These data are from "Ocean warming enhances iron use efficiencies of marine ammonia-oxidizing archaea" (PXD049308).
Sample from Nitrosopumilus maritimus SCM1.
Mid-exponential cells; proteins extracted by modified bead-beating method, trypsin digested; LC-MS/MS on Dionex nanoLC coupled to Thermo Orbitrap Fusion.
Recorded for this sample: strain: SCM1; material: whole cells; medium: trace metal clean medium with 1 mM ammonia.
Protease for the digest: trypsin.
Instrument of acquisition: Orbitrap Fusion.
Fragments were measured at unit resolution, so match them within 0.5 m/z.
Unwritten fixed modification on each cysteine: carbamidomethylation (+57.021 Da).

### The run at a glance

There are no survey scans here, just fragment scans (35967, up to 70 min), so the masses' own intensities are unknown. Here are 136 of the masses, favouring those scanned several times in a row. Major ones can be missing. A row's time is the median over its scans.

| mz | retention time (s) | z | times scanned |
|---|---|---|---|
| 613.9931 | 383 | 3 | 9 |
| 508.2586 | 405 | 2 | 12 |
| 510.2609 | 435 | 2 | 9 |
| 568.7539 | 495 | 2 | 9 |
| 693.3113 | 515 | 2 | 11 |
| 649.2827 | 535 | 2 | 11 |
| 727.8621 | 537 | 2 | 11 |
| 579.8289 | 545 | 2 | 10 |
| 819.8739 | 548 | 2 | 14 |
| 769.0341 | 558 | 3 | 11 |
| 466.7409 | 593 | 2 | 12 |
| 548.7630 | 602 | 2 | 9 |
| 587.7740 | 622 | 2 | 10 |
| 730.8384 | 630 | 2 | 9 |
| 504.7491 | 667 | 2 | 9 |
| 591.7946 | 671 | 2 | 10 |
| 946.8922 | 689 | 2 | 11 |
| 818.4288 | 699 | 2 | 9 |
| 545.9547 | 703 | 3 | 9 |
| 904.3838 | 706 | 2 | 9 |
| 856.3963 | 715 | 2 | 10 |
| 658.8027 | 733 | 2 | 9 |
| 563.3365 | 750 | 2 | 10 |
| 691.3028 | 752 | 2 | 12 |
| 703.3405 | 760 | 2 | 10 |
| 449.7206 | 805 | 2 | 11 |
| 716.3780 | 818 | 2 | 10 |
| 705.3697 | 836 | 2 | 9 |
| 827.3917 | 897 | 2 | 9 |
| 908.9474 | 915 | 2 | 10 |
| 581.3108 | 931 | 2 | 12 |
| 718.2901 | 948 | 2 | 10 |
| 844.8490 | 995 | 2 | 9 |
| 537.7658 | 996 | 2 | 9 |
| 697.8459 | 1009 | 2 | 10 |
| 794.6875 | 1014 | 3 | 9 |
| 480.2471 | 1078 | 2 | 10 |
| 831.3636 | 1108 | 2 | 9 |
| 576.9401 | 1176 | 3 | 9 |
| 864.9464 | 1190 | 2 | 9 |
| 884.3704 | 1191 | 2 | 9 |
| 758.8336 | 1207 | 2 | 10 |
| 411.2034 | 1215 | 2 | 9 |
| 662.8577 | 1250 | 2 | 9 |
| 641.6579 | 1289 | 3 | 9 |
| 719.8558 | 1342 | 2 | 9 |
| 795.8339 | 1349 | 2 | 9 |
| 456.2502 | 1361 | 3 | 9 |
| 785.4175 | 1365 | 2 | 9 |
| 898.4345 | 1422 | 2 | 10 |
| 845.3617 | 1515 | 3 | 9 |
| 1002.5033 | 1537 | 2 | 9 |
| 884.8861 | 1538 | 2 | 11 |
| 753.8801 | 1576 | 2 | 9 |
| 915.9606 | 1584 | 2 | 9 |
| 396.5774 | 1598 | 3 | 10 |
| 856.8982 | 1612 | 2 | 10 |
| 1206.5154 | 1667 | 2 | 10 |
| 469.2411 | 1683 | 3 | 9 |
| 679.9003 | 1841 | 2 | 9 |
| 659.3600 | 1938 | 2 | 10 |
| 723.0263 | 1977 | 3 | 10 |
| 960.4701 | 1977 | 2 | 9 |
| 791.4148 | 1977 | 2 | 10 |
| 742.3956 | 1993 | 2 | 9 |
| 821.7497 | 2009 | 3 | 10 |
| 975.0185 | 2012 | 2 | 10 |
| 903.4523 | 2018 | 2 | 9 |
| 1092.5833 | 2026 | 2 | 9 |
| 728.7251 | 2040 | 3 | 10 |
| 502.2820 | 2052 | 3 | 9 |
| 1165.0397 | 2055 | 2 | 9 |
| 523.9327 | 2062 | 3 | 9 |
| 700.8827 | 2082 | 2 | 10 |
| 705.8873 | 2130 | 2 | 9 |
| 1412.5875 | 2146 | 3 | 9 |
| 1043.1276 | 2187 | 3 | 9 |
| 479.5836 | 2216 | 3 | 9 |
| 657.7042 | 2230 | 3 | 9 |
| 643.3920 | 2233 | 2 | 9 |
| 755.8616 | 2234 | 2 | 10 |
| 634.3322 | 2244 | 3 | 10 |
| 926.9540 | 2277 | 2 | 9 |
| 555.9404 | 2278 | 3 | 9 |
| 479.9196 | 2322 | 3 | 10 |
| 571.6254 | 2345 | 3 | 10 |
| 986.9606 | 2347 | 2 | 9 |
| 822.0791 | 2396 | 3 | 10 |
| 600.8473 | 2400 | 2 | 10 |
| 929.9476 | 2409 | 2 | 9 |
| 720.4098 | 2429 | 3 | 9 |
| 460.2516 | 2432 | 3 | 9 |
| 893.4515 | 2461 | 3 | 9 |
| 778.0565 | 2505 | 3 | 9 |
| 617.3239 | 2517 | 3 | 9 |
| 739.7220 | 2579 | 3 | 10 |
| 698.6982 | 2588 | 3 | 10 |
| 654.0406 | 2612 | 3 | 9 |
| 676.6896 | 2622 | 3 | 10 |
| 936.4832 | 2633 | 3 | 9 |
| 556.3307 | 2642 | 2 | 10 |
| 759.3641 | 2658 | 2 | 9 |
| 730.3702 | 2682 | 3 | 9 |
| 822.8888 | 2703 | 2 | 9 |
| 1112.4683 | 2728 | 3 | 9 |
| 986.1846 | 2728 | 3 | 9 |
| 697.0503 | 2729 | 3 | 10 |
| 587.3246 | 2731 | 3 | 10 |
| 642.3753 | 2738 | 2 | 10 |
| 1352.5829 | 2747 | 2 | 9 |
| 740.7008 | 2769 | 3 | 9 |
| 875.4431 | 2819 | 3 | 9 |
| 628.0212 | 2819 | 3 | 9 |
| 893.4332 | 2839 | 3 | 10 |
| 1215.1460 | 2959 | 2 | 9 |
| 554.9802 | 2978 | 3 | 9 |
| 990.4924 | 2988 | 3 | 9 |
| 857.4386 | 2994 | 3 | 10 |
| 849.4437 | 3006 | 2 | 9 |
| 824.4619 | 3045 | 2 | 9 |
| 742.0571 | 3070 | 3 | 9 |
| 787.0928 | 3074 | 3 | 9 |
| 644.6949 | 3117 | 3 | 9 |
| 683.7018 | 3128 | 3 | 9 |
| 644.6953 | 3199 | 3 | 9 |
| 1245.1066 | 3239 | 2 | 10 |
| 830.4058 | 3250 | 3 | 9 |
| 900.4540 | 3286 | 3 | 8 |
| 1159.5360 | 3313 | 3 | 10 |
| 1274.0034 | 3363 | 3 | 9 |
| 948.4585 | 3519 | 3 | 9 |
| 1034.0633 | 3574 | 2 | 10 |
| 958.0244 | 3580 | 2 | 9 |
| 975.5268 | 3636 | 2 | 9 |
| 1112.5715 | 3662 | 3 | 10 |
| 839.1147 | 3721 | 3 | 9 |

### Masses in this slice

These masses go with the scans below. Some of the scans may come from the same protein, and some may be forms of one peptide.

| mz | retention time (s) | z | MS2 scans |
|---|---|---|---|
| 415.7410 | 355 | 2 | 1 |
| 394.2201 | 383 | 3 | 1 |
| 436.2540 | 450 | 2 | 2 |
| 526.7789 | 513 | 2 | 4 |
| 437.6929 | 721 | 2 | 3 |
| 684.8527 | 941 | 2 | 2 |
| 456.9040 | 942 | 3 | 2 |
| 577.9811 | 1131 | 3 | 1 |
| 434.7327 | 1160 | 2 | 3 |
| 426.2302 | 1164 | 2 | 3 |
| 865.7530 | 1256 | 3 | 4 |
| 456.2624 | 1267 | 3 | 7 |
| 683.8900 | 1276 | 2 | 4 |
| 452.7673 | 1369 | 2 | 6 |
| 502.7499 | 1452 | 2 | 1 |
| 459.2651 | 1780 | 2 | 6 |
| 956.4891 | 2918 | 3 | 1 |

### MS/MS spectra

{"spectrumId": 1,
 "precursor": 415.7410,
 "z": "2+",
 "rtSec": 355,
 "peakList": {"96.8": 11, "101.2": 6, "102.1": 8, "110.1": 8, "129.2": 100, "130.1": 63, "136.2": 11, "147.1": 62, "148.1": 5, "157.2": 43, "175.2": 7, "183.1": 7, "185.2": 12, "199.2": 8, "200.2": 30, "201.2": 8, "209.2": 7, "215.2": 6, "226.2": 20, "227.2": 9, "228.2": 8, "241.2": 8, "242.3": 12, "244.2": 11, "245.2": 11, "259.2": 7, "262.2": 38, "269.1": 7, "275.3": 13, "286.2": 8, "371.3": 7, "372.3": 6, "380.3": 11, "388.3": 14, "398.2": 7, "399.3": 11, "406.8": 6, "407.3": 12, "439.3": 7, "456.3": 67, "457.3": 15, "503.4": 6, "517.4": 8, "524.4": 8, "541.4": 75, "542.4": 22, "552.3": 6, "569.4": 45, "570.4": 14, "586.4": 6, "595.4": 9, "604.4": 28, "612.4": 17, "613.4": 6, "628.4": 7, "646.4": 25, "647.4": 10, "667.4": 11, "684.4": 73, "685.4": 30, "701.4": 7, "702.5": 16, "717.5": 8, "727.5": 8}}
Candidate: RELGIDK (prob. 99%)
Protein: Small ribosomal subunit protein uS12 (rps12, A9A466)
Fragment annotation:
129.2 a1
147.1 y1
244.2 y2-H2O
262.2 y2
269.1 b2-NH3
286.2 b2
371.3 a3
399.3 b3
406.8 precursor-H2O++
439.3 b4-NH3
456.3 b4
457.3 b4 isotope
552.3 b5-NH3
569.4 b5
570.4 b5 isotope
667.4 b6-NH3
684.4 b6
685.4 b6 isotope

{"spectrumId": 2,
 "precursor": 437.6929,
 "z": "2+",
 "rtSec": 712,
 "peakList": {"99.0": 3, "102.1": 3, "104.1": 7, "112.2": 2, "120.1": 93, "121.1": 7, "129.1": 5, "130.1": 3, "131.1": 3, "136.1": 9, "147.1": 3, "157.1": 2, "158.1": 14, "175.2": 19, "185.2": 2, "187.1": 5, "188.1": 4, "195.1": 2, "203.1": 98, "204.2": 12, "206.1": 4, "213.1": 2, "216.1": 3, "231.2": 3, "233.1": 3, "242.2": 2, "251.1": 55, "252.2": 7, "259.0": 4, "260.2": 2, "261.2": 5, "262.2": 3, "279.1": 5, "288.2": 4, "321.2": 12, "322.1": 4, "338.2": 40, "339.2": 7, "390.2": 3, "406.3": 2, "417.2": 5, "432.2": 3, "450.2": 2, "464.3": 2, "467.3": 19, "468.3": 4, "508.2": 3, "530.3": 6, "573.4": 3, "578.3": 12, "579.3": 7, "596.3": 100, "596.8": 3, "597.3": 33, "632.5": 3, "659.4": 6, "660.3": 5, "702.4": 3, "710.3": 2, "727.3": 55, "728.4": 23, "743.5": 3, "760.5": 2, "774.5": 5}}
Candidate: no reliable match

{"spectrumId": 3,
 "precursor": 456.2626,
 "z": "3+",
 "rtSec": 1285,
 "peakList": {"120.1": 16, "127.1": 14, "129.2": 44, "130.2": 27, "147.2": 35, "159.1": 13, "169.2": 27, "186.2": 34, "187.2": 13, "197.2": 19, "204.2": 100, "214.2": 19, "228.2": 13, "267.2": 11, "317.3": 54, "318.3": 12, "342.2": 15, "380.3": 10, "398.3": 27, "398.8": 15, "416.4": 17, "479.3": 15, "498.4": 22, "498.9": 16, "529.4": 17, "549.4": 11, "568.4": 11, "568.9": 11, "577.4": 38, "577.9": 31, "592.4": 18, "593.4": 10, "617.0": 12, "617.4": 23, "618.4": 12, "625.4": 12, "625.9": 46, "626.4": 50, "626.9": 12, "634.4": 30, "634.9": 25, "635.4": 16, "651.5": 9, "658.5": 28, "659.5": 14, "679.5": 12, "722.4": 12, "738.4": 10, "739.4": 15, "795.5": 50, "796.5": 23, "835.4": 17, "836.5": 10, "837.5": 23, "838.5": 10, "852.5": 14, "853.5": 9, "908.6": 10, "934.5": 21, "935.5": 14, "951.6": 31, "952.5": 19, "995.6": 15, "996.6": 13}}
Candidate: VNGTSLHELVIGK (prob. 99%)
Protein: Small ribosomal subunit protein uS12 (rps12, A9A466)
Fragment annotation:
129.2 y1-H2O
147.2 y1
159.1 y3++
186.2 a2 or y2-H2O
197.2 b2-NH3
204.2 y2
214.2 b2
317.3 y3
398.3 y7++ or y4-H2O
416.4 y4
498.4 y9++
529.4 y5
577.4 y11++
634.4 y12++
658.5 y6
659.5 y6 isotope
795.5 y7
796.5 y7 isotope
908.6 y8
951.6 b9
952.5 b9 isotope
995.6 y9

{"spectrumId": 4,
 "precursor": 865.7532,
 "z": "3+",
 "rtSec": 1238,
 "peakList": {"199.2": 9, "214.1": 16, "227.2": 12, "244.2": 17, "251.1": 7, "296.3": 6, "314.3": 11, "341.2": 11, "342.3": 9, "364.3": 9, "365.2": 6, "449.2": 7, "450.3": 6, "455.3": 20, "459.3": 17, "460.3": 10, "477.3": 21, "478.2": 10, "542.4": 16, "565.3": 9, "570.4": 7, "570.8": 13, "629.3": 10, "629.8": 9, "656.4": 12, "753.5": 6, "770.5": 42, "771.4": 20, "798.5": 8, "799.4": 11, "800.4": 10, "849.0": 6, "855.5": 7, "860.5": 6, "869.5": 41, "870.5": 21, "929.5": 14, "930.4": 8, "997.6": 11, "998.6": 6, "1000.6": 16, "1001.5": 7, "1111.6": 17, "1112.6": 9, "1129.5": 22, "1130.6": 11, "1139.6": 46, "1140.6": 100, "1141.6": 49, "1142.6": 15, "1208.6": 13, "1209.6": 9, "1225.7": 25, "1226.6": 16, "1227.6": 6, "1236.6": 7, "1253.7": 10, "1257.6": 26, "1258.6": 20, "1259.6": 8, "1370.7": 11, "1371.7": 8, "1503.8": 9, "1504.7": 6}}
Candidate: VNVSNHFMAEQINNQVNNSPNPK (prob. 99%)
Protein: MIP18 family-like domain-containing protein (Nmar_0262, A9A330)
Fragment annotation:
214.1 b2
227.2 y2-NH3
244.2 y2
296.3 b3-NH3
341.2 y3-NH3
455.3 y4
542.4 y5
565.3 b10++
629.3 b11++
656.4 y6
753.5 y7-NH3
770.5 y7
771.4 y7 isotope
869.5 y8
870.5 y8 isotope
929.5 b8
930.4 b8 isotope
997.6 y9
998.6 y9 isotope
1000.6 b9
1001.5 b9 isotope
1111.6 y10
1112.6 y10 isotope
1129.5 b10
1130.6 b10 isotope
1208.6 y11-NH3
1209.6 y11-NH3 isotope
1225.7 y11
1226.6 y11 isotope
1257.6 b11
1258.6 b11 isotope
1370.7 b12
1371.7 b12 isotope

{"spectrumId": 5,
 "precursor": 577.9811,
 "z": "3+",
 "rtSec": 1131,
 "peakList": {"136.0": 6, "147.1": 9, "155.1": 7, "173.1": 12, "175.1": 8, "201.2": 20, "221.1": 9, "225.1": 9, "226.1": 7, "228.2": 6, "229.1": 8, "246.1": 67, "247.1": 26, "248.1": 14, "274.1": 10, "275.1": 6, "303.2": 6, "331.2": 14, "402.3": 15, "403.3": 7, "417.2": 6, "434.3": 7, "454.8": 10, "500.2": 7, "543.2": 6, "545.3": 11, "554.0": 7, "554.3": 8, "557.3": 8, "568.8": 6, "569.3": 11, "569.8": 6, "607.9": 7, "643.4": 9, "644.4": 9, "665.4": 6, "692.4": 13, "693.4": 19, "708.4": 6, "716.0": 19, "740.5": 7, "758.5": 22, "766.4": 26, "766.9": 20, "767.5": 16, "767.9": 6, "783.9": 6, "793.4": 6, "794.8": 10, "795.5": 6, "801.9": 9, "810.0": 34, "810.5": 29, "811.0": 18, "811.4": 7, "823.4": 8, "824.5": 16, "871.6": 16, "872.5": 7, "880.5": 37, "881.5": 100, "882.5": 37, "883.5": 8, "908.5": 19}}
Candidate: ISTTDTNKIDQIVQR (prob. 99%)
Protein: Transcriptional regulator, AsnC family (Nmar_1001, A9A3G5)
Fragment annotation:
173.1 a2
175.1 y1
201.2 b2
274.1 a3
303.2 y2
402.3 y3
545.3 b10++
557.3 y9++
607.9 y10++
643.4 y5
665.4 y11++
740.5 y6-H2O
758.5 y6
766.4 y13++
810.0 y14++
871.6 y7
872.5 y7 isotope

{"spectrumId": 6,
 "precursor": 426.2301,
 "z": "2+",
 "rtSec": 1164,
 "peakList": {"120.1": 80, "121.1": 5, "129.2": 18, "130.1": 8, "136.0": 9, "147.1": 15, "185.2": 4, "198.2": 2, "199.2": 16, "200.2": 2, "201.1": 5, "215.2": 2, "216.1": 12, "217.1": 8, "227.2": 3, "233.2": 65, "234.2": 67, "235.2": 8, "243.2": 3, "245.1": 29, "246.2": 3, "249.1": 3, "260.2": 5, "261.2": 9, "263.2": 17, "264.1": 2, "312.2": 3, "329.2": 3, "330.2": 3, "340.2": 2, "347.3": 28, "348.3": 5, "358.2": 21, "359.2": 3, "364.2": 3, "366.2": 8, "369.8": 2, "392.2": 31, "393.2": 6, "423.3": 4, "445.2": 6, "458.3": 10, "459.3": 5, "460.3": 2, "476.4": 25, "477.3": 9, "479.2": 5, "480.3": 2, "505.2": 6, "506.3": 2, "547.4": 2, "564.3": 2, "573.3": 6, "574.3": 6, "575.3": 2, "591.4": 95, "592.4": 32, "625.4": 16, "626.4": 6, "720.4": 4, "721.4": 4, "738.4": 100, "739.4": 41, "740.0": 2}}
Candidate: LFDELSK (prob. 99%)
Protein: MIP18 family-like domain-containing protein (Nmar_0262, A9A330)
Fragment annotation:
120.1 imm. F
129.2 y1-H2O
147.1 y1
216.1 y2-H2O
233.2 a2
234.2 y2
243.2 b2-H2O
261.2 b2
329.2 y3-H2O
347.3 y3
358.2 b3-H2O
458.3 y4-H2O
476.4 y4
477.3 y4 isotope
505.2 b4
506.3 b4 isotope
573.3 y5-H2O
574.3 y5-NH3
575.3 y5-NH3 isotope
591.4 y5
592.4 y5 isotope
720.4 y6-H2O
738.4 y6
739.4 y6 isotope

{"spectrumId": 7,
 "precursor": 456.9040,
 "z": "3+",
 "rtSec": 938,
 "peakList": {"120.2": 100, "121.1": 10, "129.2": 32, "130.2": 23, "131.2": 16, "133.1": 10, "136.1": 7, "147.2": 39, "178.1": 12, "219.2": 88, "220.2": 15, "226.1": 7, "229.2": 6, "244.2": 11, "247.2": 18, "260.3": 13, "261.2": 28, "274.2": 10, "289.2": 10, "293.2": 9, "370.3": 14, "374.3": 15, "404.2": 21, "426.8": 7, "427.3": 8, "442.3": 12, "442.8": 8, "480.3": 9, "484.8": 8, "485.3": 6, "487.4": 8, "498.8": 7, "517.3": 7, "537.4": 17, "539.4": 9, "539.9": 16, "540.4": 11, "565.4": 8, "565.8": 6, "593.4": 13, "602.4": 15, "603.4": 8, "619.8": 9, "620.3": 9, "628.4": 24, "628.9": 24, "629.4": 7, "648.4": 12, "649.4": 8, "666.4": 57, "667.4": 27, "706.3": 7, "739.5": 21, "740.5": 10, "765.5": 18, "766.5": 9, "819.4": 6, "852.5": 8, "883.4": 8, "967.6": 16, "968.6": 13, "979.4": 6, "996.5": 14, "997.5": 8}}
Candidate: ICQDIHDNLLK (prob. 99%)
Protein: MIP18 family-like domain-containing protein (Nmar_0262, A9A330)
Fragment annotation:
129.2 y1-H2O
147.2 y1
244.2 y4++
260.3 y2
274.2 b2
370.3 y6++
374.3 a3
426.8 y7++
487.4 y4
498.8 b8++
517.3 b4
539.4 y9-H2O++
602.4 y5
603.4 y5 isotope
628.4 y10++
739.5 y6
740.5 y6 isotope
852.5 y7
967.6 y8
979.4 b8-NH3
996.5 b8
997.5 b8 isotope

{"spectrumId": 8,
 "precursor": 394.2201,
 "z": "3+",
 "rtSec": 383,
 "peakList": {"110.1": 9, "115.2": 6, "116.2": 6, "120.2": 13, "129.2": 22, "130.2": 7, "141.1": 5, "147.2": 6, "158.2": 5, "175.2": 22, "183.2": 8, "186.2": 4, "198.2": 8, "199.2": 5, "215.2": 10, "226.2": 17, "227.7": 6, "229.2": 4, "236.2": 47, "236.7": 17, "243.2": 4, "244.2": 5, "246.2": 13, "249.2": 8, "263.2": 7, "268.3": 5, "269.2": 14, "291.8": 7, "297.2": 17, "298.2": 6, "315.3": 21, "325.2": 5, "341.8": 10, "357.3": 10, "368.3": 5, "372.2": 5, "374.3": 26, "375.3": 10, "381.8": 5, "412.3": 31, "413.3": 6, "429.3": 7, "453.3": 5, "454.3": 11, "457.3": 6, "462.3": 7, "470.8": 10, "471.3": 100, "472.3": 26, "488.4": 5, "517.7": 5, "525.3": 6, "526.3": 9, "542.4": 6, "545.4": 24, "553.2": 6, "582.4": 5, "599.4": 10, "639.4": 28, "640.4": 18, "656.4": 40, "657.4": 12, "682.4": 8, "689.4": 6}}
Candidate: KADPLGGAPQAR (prob. 99%)
Protein: Small ribosomal subunit protein uS12 (rps12, A9A466)
Fragment annotation:
175.2 y1
229.2 y2-NH3
236.2 y4++
246.2 y2
297.2 b3-H2O
315.3 b3
357.3 y3-NH3
374.3 y3
412.3 b4
413.3 b4 isotope
453.3 y4-H2O
454.3 y4-NH3
471.3 y4
472.3 y4 isotope
542.4 y5
582.4 b6
599.4 y6
639.4 b7
656.4 y7
657.4 y7 isotope

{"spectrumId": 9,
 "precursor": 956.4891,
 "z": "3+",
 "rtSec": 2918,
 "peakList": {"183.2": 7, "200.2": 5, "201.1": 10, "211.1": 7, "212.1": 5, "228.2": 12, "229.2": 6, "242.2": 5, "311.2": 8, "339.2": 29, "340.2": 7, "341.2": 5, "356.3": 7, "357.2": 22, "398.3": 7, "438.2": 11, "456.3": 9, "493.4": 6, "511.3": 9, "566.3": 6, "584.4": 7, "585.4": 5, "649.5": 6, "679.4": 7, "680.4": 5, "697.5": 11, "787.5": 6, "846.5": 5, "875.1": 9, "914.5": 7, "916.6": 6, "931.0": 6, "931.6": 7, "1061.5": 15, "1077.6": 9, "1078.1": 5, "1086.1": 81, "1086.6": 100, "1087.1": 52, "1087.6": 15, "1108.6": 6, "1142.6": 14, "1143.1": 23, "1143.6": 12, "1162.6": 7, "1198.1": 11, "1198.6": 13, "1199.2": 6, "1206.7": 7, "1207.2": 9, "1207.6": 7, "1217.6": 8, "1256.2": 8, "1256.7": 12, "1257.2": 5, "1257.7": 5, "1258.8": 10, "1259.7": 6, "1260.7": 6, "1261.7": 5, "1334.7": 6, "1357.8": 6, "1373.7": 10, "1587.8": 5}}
Candidate: EVQVQIPNVSWDDVGGLDELKEELR (prob. 90%)
Protein: AAA family ATPase, CDC48 subfamily (Nmar_0011, A9A502)
Fragment annotation:
201.1 a2
211.1 b2-H2O
339.2 b3-H2O
357.2 b3
438.2 b4-H2O
456.3 b4
566.3 b5-H2O
584.4 b5
697.5 b6
787.5 y6
916.6 y7
931.0 y16++
1086.1 y19++
1143.1 y20++
1206.7 y21++
1256.2 y22++
1258.8 y11
1259.7 y11 isotope
1357.8 y12
1587.8 y14

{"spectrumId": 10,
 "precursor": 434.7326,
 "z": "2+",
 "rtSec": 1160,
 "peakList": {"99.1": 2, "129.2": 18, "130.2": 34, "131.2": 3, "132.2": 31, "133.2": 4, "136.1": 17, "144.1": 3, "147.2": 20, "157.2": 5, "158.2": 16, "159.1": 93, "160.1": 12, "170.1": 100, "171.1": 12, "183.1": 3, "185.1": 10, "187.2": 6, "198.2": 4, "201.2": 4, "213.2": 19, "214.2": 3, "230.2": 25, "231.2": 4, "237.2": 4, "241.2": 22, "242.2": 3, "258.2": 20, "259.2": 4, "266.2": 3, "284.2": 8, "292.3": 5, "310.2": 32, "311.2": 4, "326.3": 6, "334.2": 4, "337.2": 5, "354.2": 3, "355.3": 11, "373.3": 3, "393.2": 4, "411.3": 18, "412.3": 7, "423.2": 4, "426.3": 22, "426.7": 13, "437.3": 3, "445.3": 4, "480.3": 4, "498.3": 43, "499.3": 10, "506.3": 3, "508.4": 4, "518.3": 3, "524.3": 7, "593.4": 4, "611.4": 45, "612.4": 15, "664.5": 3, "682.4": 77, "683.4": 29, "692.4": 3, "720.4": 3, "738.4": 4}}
Candidate: WAISTYK (prob. 99%)
Protein: Small ribosomal subunit protein uS12 (rps12, A9A466)
Fragment annotation:
129.2 y1-H2O
130.2 y1-NH3
136.1 imm. Y
147.2 y1
230.2 a2
258.2 b2
292.3 y2-H2O
310.2 y2
393.2 y3-H2O
411.3 y3
412.3 y3 isotope
480.3 y4-H2O
498.3 y4
499.3 y4 isotope
593.4 y5-H2O
611.4 y5
612.4 y5 isotope
664.5 y6-H2O
682.4 y6
683.4 y6 isotope

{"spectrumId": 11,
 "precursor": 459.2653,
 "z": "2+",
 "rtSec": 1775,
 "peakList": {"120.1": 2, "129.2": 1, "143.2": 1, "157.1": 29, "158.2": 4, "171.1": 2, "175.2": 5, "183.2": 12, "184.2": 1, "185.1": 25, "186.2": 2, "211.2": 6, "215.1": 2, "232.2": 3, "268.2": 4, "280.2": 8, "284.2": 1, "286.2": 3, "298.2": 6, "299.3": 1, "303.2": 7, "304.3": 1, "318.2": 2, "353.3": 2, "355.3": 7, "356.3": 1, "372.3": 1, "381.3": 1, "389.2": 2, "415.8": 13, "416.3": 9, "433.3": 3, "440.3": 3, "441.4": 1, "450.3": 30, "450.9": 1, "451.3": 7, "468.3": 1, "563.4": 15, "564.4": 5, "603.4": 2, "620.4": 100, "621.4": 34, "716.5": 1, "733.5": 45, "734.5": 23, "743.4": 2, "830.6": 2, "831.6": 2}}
Candidate: SPLGLFAGR (prob. 99%)
Protein: Small ribosomal subunit protein uS12 (rps12, A9A466)
Fragment annotation:
120.1 imm. F
157.1 a2 or y1-H2O
175.2 y1
185.1 b2
232.2 y2
280.2 b3-H2O
286.2 y3-NH3
298.2 b3
303.2 y3
355.3 b4
356.3 b4 isotope
415.8 y8++
433.3 y4-NH3
440.3 a5
468.3 b5
563.4 y5
564.4 y5 isotope
620.4 y6
621.4 y6 isotope
733.5 y7
734.5 y7 isotope

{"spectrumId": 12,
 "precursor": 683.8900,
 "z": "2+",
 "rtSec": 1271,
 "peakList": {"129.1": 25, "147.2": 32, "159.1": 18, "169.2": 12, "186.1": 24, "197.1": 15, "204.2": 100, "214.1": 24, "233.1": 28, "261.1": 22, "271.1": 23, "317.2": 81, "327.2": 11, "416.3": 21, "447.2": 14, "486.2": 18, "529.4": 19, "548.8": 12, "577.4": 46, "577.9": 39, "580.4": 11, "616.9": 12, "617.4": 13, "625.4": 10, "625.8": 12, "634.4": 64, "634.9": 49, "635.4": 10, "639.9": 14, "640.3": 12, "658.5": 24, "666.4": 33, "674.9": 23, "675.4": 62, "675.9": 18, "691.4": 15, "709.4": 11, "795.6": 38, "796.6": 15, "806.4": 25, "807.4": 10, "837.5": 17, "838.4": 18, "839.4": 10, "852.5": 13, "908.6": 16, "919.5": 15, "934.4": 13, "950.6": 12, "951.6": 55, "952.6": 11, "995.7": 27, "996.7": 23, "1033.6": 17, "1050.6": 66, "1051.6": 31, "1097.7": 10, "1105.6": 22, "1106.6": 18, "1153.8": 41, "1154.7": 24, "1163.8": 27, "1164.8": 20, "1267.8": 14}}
The same neutral mass as scan 3, at another charge and at about the same time. The peaks in common include that scan's y4, y5, y6, y7, y8, y9, y11++ and y12++.
Candidate: VNGTSLHELVIGK (prob. 99%)
Protein: Small ribosomal subunit protein uS12 (rps12, A9A466)
Fragment annotation:
129.1 y1-H2O
147.2 y1
186.1 a2 or y2-H2O
197.1 b2-NH3
204.2 y2
214.1 b2
271.1 b3
317.2 y3
416.3 y4
529.4 y5
548.8 y10++
577.4 y11++
634.4 y12++
658.5 y6
675.4 precursor-H2O++
691.4 b7-H2O
709.4 b7
795.6 y7
796.6 y7 isotope
838.4 b8
839.4 b8 isotope
908.6 y8
951.6 b9
952.6 b9 isotope
995.7 y9
1033.6 b10-NH3
1050.6 b10
1051.6 b10 isotope
1153.8 y11
1154.7 y11 isotope
1163.8 b11
1164.8 b11 isotope
1267.8 y12

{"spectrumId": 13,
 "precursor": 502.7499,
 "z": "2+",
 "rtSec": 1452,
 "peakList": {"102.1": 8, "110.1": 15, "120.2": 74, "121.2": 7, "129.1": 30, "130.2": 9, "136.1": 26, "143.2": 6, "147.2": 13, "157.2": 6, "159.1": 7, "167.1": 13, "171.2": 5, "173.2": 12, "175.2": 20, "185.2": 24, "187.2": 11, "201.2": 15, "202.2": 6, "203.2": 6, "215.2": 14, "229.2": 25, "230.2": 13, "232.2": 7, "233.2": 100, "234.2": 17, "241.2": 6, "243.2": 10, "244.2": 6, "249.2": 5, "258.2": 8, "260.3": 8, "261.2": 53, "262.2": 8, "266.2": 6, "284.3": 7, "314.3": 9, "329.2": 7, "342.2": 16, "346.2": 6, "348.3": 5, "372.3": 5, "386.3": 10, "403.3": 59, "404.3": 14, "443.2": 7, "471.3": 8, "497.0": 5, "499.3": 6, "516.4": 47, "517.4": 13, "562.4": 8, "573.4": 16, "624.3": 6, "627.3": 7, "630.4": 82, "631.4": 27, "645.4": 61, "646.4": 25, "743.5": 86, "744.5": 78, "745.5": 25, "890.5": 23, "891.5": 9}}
Candidate: EMVELPMR (prob. 99%)
Protein: AAA family ATPase, CDC48 subfamily (Nmar_0011, A9A502)
Fragment annotation:
102.1 a1
157.2 y1-H2O
175.2 y1
233.2 a2
243.2 b2-H2O
261.2 b2
314.3 y5-H2O++
342.2 b3-H2O
386.3 y3-NH3
403.3 y3
404.3 y3 isotope
471.3 b4-H2O
499.3 y4-NH3
516.4 y4
517.4 y4 isotope
627.3 y5-H2O
645.4 y5
646.4 y5 isotope
744.5 y6
745.5 y6 isotope

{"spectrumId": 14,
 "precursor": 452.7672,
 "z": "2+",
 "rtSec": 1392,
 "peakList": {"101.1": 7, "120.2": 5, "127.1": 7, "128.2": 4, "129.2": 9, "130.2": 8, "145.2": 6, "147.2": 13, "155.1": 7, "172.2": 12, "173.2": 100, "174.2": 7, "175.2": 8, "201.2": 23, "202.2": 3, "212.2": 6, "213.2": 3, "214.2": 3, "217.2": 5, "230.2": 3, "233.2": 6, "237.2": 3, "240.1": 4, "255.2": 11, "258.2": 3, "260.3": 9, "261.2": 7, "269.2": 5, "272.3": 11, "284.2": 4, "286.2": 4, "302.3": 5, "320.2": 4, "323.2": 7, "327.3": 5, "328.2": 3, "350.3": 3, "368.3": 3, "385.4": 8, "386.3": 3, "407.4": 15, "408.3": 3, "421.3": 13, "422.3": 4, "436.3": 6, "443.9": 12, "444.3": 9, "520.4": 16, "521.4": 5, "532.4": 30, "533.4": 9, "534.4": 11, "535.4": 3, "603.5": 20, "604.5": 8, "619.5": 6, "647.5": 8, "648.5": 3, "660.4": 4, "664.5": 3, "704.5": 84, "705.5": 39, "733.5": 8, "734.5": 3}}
Candidate: TVTAFLPR (prob. 99%)
Protein: Small ribosomal subunit protein uS12 (rps12, A9A466)
Fragment annotation:
120.2 imm. F
173.2 a2
175.2 y1
201.2 b2
255.2 y2-NH3
272.3 y2
284.2 b3-H2O
302.3 b3
385.4 y3
443.9 precursor-H2O++
520.4 b5
521.4 b5 isotope
532.4 y4
533.4 y4 isotope
603.5 y5
604.5 y5 isotope
704.5 y6
705.5 y6 isotope

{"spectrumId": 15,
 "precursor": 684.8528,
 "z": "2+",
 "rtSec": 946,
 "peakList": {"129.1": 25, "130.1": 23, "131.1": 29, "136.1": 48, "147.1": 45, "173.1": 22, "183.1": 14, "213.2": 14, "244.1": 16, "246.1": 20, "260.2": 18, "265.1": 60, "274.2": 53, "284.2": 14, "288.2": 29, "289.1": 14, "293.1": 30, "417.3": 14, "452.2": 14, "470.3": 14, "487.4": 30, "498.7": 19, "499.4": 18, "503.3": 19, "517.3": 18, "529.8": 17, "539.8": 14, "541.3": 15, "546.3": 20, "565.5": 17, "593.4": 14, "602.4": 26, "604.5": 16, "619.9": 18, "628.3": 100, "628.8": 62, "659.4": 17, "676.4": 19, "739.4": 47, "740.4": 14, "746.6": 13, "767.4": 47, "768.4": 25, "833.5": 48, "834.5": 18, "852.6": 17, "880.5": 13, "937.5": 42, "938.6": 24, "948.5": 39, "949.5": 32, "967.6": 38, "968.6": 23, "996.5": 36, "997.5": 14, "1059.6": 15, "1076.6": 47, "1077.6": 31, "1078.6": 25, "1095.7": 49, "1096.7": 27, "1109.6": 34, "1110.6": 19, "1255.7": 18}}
Same neutral mass as scan 7, in a different charge state and at about the same time. Shared peaks include that scan's y1, y2, y4, y5, y6, y7, y8 and y10++.
Candidate: ICQDIHDNLLK (prob. 99%)
Protein: MIP18 family-like domain-containing protein (Nmar_0262, A9A330)
Fragment annotation:
129.1 y1-H2O
147.1 y1
246.1 a2
260.2 y2
274.2 b2
470.3 y4-NH3
487.4 y4
517.3 b4
602.4 y5
628.3 y10++
739.4 y6
740.4 y6 isotope
767.4 b6
768.4 b6 isotope
852.6 y7
967.6 y8
968.6 y8 isotope
996.5 b8
997.5 b8 isotope
1095.7 y9
1096.7 y9 isotope
1109.6 b9
1110.6 b9 isotope
1255.7 y10

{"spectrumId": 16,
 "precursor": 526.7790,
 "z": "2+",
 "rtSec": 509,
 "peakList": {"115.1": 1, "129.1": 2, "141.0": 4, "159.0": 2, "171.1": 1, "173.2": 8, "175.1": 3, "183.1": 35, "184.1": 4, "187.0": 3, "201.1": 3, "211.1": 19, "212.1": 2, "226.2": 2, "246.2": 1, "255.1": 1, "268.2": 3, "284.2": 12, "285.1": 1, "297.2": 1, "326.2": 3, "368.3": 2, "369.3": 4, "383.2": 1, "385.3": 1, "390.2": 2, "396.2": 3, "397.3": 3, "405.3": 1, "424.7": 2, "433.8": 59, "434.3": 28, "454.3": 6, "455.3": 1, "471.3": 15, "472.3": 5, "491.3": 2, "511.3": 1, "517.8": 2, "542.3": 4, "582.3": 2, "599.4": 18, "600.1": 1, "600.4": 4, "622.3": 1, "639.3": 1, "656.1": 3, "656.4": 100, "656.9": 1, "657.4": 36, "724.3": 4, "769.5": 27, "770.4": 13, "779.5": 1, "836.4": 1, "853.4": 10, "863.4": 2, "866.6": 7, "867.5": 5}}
Relative to scan 8, the neutral mass is about 128.10 Da lighter. Shared peaks include that scan's y1, y4, y5, y6 and y7. Moved by the same mass: that scan's b3 to 187.0 (b2 here), b4 to 284.2 (b3 here), b7 to 511.3 (b6 here).
Candidate: ADPLGGAPQAR (prob. 99%)
Protein: Small ribosomal subunit protein uS12 (rps12, A9A466)
Fragment annotation:
175.1 y1
187.0 b2
284.2 b3
369.3 a4
397.3 b4
433.8 y9++
471.3 y4
472.3 y4 isotope
491.3 y10++
511.3 b6
517.8 precursor-H2O++
542.3 y5
599.4 y6
656.4 y7
769.5 y8
770.4 y8 isotope
866.6 y9
867.5 y9 isotope

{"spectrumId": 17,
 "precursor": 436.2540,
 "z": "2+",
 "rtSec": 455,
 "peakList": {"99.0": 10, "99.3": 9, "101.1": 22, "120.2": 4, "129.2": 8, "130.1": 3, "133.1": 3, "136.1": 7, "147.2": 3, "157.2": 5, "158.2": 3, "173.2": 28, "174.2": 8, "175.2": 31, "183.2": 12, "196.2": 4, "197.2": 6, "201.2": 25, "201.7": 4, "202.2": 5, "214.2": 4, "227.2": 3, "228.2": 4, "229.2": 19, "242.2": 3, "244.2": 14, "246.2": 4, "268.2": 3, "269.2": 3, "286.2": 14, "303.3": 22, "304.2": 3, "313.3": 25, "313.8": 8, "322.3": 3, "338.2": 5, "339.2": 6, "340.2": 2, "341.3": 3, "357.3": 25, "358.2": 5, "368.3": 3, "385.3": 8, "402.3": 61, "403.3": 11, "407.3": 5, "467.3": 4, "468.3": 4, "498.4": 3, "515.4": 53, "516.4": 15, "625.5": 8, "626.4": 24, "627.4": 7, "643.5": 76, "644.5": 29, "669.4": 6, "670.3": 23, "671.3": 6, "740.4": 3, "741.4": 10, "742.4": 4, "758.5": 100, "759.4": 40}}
Compared with scan 5, this peptide measures about 860.43 Da lighter. Shared peaks include that scan's y1, y2, y3, y5 and y6.
Candidate: IDQIVQR (prob. 99%)
Protein: Transcriptional regulator, AsnC family (Nmar_1001, A9A3G5)
Fragment annotation:
157.2 y1-H2O
175.2 y1
201.2 a2
229.2 b2
286.2 y2-NH3
303.3 y2
322.3 y5++
339.2 b3-H2O
357.3 b3
358.2 b3 isotope
385.3 y3-NH3
402.3 y3
403.3 y3 isotope
498.4 y4-NH3
515.4 y4
516.4 y4 isotope
625.5 y5-H2O
626.4 y5-NH3
627.4 y5-NH3 isotope
643.5 y5
644.5 y5 isotope
740.4 y6-H2O
741.4 y6-NH3
742.4 y6-NH3 isotope
758.5 y6
759.4 y6 isotope

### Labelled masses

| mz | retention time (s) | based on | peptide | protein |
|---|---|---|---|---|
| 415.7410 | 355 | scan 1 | RELGIDK | rps12 |
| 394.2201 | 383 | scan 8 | KADPLGGAPQAR | rps12 |
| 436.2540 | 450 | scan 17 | IDQIVQR | Transcriptional regulator, AsnC family (A9A3G5) |
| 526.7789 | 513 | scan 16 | ADPLGGAPQAR | rps12 |
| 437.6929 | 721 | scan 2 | unknown | - |
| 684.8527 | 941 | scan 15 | ICQDIHDNLLK | MIP18 family-like domain-containing protein (A9A330) |
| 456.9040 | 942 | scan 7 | ICQDIHDNLLK | MIP18 family-like domain-containing protein (A9A330) |
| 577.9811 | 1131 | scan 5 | ISTTDTNKIDQIVQR | Transcriptional regulator, AsnC family (A9A3G5) |
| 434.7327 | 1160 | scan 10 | WAISTYK | rps12 |
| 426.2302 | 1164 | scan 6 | LFDELSK | MIP18 family-like domain-containing protein (A9A330) |
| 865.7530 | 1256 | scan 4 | VNVSNHFMAEQINNQVNNSPNPK | MIP18 family-like domain-containing protein (A9A330) |
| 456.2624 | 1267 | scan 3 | VNGTSLHELVIGK | rps12 |
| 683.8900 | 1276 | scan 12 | VNGTSLHELVIGK | rps12 |
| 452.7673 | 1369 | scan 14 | TVTAFLPR | rps12 |
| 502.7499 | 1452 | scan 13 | EMVELPMR | AAA family ATPase, CDC48 subfamily (A9A502) |
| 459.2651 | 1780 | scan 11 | SPLGLFAGR | rps12 |
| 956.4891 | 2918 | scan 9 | EVQVQIPNVSWDDVGGLDELKEELR | AAA family ATPase, CDC48 subfamily (A9A502) |

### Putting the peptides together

- Scans 1, 3, 8, 10, 11, 12, 14 and 16: 7 peptides of Small ribosomal subunit protein uS12 (rps12, A9A466). These scans cover residues 4-12, 23-29, 31-49, 81-88 and 127-139 of its 145 residues.
- Scans 4, 6, 7 and 15: 3 peptides of MIP18 family-like domain-containing protein (Nmar_0262, A9A330). These scans cover residues 23-29, 74-84 and 93-115 of its 118 residues.
- Scans 5 and 17: 2 peptides of Transcriptional regulator, AsnC family (Nmar_1001, A9A3G5). These scans cover residues 43-57 of its 83 residues.
- Scans 9 and 13: 2 peptides of AAA family ATPase, CDC48 subfamily (Nmar_0011, A9A502). These scans cover residues 191-198 and 439-463 of its 713 residues.